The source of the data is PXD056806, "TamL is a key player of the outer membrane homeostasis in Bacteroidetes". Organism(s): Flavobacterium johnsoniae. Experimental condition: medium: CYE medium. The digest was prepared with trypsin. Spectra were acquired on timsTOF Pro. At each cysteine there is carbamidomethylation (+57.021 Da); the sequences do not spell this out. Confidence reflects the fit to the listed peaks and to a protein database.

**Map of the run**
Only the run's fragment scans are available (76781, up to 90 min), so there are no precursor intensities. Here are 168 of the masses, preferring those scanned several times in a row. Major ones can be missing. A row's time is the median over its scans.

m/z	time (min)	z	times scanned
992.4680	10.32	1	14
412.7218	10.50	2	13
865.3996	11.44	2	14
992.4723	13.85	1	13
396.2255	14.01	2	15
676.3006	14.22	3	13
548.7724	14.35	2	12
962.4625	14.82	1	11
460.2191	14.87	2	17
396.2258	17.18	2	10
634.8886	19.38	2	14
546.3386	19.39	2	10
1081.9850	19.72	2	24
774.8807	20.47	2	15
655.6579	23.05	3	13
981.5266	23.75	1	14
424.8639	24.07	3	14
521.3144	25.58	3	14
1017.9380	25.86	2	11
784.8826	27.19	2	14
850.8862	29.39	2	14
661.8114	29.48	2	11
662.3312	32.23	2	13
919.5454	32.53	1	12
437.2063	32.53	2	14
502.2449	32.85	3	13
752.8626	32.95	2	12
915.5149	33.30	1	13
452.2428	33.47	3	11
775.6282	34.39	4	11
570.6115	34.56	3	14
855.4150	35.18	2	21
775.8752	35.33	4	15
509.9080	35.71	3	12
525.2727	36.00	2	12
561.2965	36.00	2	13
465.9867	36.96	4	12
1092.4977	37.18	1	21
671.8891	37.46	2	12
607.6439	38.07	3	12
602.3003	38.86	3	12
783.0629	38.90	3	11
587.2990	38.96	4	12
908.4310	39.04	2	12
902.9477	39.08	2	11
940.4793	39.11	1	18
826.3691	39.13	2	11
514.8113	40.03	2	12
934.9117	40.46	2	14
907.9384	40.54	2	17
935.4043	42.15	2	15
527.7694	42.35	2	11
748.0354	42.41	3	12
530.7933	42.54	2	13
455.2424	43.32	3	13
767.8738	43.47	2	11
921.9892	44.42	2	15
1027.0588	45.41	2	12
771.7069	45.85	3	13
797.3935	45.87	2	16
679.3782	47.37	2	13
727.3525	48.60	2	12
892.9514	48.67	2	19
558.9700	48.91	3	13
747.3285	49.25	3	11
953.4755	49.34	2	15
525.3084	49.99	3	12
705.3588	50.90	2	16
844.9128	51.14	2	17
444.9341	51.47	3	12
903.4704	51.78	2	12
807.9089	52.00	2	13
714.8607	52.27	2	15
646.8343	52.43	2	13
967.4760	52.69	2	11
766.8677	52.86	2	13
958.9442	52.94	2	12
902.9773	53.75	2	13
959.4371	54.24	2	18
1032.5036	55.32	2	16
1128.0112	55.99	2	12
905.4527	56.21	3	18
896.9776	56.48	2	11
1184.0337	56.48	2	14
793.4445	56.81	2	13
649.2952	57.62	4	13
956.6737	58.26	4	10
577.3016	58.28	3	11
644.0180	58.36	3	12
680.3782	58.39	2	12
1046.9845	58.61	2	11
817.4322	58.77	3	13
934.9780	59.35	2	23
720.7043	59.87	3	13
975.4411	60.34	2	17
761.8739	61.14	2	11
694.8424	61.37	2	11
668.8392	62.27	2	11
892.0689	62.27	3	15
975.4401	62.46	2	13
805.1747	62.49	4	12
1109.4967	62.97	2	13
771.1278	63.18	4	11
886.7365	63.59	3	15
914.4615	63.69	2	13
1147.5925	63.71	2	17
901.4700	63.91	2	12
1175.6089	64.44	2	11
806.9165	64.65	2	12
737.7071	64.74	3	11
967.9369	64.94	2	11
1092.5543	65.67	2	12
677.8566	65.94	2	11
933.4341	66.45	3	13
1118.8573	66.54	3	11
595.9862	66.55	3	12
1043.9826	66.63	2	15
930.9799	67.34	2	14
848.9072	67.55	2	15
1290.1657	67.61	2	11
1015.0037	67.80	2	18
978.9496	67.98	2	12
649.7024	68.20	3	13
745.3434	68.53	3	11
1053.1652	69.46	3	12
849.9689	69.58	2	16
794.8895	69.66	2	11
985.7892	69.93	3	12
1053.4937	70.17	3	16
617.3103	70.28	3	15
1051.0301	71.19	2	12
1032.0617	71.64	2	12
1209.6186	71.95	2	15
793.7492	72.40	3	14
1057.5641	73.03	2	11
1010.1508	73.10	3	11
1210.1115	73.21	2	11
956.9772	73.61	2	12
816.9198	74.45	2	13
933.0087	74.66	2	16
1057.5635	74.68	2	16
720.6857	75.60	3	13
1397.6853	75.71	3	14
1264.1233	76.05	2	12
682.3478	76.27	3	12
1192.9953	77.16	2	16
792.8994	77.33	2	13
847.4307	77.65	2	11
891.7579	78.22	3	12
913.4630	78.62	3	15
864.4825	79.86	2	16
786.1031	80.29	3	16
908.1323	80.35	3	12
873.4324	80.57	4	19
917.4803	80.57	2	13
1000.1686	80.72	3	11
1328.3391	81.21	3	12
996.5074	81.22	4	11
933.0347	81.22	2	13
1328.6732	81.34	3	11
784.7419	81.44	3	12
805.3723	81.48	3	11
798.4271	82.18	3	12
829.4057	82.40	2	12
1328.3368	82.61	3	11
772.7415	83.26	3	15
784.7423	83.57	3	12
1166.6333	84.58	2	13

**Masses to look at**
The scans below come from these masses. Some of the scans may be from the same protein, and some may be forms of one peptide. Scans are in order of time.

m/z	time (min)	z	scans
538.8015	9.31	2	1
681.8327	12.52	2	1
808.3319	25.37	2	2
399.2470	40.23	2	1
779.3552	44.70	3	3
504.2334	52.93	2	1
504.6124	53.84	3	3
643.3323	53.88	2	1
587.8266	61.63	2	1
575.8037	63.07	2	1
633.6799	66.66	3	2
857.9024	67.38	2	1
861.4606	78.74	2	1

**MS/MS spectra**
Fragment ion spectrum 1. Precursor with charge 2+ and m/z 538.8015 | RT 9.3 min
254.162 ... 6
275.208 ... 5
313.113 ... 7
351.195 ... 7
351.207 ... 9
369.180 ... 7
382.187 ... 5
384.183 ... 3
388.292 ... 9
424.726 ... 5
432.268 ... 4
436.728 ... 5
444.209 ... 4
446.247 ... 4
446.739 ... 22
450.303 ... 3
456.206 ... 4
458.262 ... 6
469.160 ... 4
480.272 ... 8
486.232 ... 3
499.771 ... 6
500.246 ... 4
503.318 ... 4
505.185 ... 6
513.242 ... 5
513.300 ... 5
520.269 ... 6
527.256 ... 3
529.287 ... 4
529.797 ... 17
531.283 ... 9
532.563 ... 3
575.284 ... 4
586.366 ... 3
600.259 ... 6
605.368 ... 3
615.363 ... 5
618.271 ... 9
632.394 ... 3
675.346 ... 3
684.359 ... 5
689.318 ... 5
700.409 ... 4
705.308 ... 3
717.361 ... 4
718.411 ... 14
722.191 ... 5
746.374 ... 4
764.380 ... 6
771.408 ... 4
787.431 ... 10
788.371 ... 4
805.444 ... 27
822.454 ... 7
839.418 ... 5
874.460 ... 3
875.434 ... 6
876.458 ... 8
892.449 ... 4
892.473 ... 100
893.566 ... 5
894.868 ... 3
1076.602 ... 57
Peaks accounted for: 275.208 y2, 388.292 y3, 503.318 y4, 718.411 y6, 805.444 y7, 892.473 y8, 446.739 y8 2+, 689.318 b7, 700.409 y6-H2O, 351.195 y6-NH3 2+, 787.431 y7-H2O, 874.460 y8-H2O, 456.206 b5-NH3, 529.797 prec-H2O 2+, 1076.602 prec, 444.209 int(NTDL), 458.262 int(TDLK)
Interpretation: AISSNTDLKK, secure

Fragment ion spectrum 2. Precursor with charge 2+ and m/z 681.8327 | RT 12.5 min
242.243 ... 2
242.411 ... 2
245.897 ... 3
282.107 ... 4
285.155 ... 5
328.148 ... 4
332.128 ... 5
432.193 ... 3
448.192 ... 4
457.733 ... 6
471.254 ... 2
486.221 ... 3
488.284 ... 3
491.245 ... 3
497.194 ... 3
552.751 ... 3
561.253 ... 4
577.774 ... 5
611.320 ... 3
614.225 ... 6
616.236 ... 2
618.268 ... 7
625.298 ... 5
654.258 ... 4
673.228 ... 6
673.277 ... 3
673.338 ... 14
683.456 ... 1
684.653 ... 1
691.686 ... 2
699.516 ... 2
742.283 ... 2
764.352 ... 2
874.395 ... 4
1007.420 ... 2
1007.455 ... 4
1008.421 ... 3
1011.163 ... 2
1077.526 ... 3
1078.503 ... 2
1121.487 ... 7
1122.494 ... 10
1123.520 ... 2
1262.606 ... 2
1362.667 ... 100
Peaks accounted for: 491.245 y4, 764.352 y6, 1007.455 y8, 1121.487 y9, 561.253 y9 2+, 625.298 y10 2+, 471.254 b4, 874.395 y7-H2O, 1362.667 prec
Interpretation: LKNDQSWENTK, probable

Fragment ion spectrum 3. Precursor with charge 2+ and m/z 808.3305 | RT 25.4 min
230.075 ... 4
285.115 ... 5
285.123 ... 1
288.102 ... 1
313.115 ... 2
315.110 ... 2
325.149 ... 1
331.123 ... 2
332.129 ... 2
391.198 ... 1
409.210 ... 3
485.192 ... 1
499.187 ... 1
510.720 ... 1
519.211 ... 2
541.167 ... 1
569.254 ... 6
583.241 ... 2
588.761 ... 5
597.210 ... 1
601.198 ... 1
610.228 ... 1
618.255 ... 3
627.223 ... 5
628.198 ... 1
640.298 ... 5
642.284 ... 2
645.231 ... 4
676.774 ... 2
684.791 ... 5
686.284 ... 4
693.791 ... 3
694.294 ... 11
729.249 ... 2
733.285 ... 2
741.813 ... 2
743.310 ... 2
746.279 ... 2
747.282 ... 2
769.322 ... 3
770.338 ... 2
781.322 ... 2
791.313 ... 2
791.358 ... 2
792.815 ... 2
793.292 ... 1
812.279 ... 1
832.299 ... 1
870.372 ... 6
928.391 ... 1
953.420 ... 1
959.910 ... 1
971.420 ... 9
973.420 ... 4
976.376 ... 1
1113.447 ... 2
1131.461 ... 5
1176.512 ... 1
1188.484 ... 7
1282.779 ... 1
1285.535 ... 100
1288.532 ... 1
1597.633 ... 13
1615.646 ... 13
Peaks accounted for: 569.254 y4, 640.298 y5, 769.322 y6, 870.372 y7, 971.420 y8, 1131.461 y9, 1188.484 y10, 1285.535 y11, 693.791 y12 2+, 230.075 b2, 331.123 b3, 485.192 b5, 645.231 b6, 746.279 b7, 976.376 b9, 953.420 y8-H2O, 1113.447 y9-H2O, 684.791 y12-H2O 2+, 741.813 y13-H2O 2+, 313.115 b3-H2O, 627.223 b6-H2O, 628.198 b6-NH3, 729.249 b7-NH3, 1615.646 prec, 315.110 int(PGC)
Interpretation: DNTPGCTTEACSFR, secure

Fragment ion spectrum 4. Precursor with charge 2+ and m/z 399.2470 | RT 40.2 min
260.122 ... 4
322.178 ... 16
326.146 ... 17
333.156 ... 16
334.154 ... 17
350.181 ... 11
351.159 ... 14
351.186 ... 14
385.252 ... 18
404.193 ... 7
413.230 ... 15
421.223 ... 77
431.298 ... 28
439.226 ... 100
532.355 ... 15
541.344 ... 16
Peaks accounted for: nothing assigned
Interpretation: no peptide assigned

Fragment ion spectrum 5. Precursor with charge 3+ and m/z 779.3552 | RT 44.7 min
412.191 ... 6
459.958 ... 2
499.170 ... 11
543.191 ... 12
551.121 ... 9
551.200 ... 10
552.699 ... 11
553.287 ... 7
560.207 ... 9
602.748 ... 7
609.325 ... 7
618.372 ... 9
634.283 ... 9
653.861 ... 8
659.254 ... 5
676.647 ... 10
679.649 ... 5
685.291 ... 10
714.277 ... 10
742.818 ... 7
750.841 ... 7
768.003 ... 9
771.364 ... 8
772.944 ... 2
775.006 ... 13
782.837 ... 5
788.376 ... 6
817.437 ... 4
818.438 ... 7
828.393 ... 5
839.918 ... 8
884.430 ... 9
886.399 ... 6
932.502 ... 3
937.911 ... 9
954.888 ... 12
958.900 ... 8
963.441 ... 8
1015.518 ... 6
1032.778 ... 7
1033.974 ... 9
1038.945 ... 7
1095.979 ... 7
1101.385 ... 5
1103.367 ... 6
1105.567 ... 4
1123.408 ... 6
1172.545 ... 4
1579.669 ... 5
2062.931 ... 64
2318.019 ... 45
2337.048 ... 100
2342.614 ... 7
Peaks accounted for: 818.438 y7, 609.325 y11 2+, 839.918 y15 2+, 963.441 y17 2+, 2062.931 y18, 560.207 b9 2+, 937.911 b16 2+, 1038.945 b18 2+, 1015.518 y9-H2O, 1101.385 b9-H2O, 551.200 b9-H2O 2+, 499.170 int(HCSN)
Interpretation: CLHCSNMESLATNAERDSIK, probable

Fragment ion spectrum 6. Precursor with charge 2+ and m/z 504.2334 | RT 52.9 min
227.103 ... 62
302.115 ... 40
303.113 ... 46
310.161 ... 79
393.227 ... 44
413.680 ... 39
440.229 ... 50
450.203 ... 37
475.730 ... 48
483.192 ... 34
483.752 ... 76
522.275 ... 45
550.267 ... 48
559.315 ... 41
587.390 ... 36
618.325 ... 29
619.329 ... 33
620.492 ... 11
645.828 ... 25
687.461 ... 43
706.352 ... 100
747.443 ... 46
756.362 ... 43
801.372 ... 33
Peaks accounted for: 393.227 y3, 522.275 y4, 619.329 y5, 310.161 y5 2+, 706.352 y6, 302.115 b2
Interpretation: DWSPEAFR, secure

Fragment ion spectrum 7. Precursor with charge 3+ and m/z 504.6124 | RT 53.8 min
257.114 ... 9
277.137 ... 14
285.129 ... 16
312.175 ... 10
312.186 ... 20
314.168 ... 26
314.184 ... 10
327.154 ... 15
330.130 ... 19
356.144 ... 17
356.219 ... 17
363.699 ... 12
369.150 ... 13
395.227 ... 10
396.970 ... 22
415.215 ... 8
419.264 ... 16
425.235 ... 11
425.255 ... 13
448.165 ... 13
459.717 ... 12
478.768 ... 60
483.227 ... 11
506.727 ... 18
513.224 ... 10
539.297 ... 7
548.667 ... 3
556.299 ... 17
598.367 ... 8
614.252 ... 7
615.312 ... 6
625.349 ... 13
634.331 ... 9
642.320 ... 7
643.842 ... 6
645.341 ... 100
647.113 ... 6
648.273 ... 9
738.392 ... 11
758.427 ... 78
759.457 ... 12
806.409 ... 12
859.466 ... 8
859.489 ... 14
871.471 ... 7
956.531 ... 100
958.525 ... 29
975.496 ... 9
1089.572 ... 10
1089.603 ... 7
Peaks accounted for: 312.175 y2, 425.255 y3, 645.341 y5, 758.427 y6, 859.489 y7, 956.531 y8, 478.768 y8 2+, 356.219 b3, 556.299 b5, 634.331 y11-H2O 2+, 314.168 int(LEA), 330.130 int(EAE)
Interpretation: ILEAEPTIGYIHR, secure

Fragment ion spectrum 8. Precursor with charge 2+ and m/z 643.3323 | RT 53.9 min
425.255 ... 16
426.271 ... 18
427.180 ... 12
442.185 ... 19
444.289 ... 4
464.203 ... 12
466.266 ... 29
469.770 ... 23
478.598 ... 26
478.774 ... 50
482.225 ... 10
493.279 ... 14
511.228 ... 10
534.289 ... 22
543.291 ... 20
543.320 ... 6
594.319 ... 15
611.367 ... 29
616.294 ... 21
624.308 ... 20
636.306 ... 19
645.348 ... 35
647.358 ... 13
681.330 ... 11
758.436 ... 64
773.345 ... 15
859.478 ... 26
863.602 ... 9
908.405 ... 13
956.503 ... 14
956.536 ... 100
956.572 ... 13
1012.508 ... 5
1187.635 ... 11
Relative to scan 7, the neutral mass is about 226.17 Da lighter. Shared peaks include scan 7's y3, y5, y6, y7, y8 and y8 2+.
Peaks accounted for: 425.255 y3, 645.348 y5, 758.436 y6, 859.478 y7, 956.536 y8, 478.774 y8 2+, 543.291 y9 2+, 427.180 b4, 469.770 y8-H2O 2+, 534.289 y9-H2O 2+
Interpretation: EAEPTIGYIHR, secure

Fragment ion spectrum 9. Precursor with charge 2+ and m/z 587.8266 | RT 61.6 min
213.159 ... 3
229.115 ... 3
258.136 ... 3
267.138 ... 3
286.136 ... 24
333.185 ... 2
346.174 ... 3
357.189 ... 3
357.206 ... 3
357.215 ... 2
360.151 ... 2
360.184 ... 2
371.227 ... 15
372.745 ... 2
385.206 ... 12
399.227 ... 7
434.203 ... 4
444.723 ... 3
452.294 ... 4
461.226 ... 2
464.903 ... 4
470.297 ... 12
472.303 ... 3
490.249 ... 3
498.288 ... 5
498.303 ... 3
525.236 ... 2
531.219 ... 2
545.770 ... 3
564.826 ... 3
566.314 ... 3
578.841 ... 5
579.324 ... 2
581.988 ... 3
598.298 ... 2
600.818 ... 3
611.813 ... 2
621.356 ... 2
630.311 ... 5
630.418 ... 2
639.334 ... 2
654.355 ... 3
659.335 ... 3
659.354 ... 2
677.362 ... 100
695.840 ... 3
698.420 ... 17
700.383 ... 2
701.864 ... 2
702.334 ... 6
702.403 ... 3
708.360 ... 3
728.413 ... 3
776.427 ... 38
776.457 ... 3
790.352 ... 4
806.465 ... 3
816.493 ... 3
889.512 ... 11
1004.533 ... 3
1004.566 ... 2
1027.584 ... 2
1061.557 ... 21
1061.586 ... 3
Peaks accounted for: 677.362 y6, 776.427 y7, 889.512 y8, 1004.533 y9, 1061.557 y10, 286.136 b3, 399.227 b4, 498.288 b5, 659.354 y6-H2O, 371.227 a4, 470.297 a5, 213.159 int(IV), 385.206 int(GDIV), 434.203 int(NFTA)
Interpretation: IGDIVPNFTAK, secure

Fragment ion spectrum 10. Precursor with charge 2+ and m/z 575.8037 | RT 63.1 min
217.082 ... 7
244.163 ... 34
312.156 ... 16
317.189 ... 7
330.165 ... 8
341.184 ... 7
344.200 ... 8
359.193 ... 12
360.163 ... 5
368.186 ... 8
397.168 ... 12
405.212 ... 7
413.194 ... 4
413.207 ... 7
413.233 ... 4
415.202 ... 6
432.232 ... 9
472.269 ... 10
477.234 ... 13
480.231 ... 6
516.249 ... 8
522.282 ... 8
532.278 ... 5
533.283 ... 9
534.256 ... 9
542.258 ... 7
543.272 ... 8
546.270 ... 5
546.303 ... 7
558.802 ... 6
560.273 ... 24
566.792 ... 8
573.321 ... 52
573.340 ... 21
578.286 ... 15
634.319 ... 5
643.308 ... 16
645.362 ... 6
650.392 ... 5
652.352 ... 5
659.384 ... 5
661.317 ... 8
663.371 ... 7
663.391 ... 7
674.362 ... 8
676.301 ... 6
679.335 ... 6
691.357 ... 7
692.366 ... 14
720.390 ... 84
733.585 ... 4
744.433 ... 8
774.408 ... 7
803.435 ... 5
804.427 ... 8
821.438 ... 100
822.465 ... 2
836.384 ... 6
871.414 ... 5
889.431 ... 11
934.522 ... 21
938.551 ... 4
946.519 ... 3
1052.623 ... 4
Peaks accounted for: 244.163 y2, 359.193 y3, 472.269 y4, 573.321 y5, 720.390 y6, 821.438 y7, 934.522 y8, 217.082 b2, 330.165 b3, 578.286 b5, 679.335 b6, 341.184 y3-H2O, 803.435 y7-H2O, 312.156 b3-H2O, 413.207 b4-H2O, 560.273 b5-H2O, 661.317 b6-H2O, 774.408 b7-H2O, 889.431 b8-H2O, 566.792 prec-H2O 2+, 477.234 int(FTID)
Interpretation: DTLTFTIDPK, secure

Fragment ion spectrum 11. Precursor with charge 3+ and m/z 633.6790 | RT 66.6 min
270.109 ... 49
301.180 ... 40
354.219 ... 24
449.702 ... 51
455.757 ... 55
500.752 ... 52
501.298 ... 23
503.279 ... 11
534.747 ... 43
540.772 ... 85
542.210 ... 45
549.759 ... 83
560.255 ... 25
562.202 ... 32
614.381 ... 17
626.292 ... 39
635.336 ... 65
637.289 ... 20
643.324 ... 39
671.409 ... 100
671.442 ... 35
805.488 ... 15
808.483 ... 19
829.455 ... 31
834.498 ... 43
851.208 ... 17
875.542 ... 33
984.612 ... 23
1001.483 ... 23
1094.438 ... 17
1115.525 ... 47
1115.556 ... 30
Peaks accounted for: 501.298 y5, 614.381 y6, 671.409 y7, 984.612 y10, 1115.525 b10, 643.324 b12 2+, 542.210 b5-NH3, 449.702 b8-NH3 2+, 549.759 b10-NH3 2+
Interpretation: NNSDKIENLSIGLSIPGK, probable

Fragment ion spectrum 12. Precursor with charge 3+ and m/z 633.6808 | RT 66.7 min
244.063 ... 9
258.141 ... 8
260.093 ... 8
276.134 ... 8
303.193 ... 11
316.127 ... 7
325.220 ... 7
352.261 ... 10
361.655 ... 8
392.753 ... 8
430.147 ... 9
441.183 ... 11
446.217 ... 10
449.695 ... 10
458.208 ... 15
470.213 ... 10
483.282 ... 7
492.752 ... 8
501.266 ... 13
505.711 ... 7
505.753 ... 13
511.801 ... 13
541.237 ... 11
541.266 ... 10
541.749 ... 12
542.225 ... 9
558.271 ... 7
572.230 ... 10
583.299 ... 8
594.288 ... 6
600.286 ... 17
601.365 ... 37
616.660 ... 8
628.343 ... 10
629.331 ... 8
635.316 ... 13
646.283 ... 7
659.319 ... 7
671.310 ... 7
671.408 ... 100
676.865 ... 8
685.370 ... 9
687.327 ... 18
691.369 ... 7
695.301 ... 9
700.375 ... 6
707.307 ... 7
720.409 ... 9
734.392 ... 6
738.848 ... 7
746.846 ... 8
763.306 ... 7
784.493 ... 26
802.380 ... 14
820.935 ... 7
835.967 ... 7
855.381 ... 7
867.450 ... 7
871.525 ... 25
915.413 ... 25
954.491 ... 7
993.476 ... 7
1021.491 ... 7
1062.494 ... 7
Peaks accounted for: 671.408 y7, 784.493 y8, 392.753 y8 2+, 871.525 y9, 835.967 y16 2+, 316.127 b3, 915.413 b8, 458.208 b8 2+, 558.271 b10 2+, 541.237 b5-H2O, 542.225 b5-NH3, 449.695 b8-NH3 2+, 505.753 b9-H2O 2+
Interpretation: NNSDKIENLSIGLSIPGK, probable

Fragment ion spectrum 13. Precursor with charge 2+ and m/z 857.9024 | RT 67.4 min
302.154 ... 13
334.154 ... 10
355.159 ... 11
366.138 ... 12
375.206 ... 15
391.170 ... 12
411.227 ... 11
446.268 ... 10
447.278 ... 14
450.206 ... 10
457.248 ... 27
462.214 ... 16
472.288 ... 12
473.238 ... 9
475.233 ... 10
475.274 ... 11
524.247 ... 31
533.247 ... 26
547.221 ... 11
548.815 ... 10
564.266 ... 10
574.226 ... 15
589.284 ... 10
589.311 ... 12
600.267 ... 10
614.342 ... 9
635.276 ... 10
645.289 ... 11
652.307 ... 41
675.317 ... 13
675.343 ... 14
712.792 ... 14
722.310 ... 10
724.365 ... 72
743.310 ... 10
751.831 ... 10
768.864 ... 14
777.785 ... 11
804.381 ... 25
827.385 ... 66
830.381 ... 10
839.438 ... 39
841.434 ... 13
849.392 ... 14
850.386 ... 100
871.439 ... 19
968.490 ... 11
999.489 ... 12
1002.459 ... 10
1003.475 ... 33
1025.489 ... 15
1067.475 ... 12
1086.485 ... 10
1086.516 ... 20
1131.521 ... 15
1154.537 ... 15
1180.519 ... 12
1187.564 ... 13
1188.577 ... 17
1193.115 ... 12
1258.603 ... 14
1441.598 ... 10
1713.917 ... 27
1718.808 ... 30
Peaks accounted for: 457.248 y3, 839.438 y7, 968.490 y8, 1025.489 y9, 1154.537 y10, 375.206 b3, 724.365 y6-H2O, 849.392 prec-NH3 2+
Interpretation: FNLDAEGEPEGVYFK, probable

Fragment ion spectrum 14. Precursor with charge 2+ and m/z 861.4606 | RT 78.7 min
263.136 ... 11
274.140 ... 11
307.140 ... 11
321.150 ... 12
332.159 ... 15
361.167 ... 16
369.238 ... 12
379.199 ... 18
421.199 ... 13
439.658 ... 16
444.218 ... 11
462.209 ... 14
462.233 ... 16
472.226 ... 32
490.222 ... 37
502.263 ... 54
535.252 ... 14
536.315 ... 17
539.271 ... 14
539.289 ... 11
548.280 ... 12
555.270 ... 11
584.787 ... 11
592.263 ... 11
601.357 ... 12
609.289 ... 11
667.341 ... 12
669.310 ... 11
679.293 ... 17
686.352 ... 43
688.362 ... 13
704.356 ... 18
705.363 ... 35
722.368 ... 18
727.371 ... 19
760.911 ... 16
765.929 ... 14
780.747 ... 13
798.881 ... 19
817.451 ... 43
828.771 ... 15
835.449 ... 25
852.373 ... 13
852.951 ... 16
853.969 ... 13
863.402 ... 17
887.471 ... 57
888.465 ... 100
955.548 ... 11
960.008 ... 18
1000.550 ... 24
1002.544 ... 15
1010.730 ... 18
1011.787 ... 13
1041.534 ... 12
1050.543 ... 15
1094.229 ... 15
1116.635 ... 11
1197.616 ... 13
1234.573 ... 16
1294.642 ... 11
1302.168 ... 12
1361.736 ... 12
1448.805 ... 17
Peaks accounted for: 307.140 y2, 548.280 y4, 887.471 y7, 1000.550 y8, 1361.736 y11, 1448.805 y12, 274.140 b3, 361.167 b4, 609.289 b6, 722.368 b7, 835.449 b8, 490.222 b5-H2O, 704.356 b7-H2O, 817.451 b8-H2O, 852.951 prec-NH3 2+
Interpretation: TTASFTILPEILQCK, secure

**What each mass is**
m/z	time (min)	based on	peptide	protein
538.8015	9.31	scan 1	AISSNTDLKK	DUF3347 domain-containing protein (A0A1M5KQ10)
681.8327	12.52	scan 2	LKNDQSWENTK	Uncharacterized protein (A5FDS1)
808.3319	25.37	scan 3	DNTPGCTTEACSFR	thioredoxin-dependent peroxiredoxin (A5FNA8)
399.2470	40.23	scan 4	unknown	-
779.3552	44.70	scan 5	CLHCSNMESLATNAERDSIK	rnr
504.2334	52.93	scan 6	DWSPEAFR	nuoD
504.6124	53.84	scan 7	ILEAEPTIGYIHR	nuoD
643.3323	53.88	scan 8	EAEPTIGYIHR	nuoD
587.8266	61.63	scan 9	IGDIVPNFTAK	thioredoxin-dependent peroxiredoxin (A5FNA8)
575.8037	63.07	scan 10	DTLTFTIDPK	rnr
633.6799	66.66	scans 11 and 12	NNSDKIENLSIGLSIPGK	MG2 domain-containing protein (A5FK07)
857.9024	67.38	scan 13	FNLDAEGEPEGVYFK	rnr
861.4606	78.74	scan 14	TTASFTILPEILQCK	Uncharacterized protein (A5FDS1)

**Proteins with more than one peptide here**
- Scans 2 and 14: 2 peptides of Uncharacterized protein (Fjoh_3640, A5FDS1). These scans cover residues 17-31 and 186-196 of its 207 residues.
- Scans 3 and 9: 2 peptides of thioredoxin-dependent peroxiredoxin (Fjoh_0267, A5FNA8). These scans cover residues 5-15 and 41-54 of its 152 residues.
- Scans 5, 10 and 13: 3 peptides of Ribonuclease R (rnr, A0A1M5HMR3). These scans cover residues 262-271, 444-458 and 610-629 of its 726 residues.
- Scans 6, 7 and 8: 3 peptides of NADH-quinone oxidoreductase subunit D (nuoD, A5FKI7). These scans cover residues 54-66 and 183-190 of its 412 residues.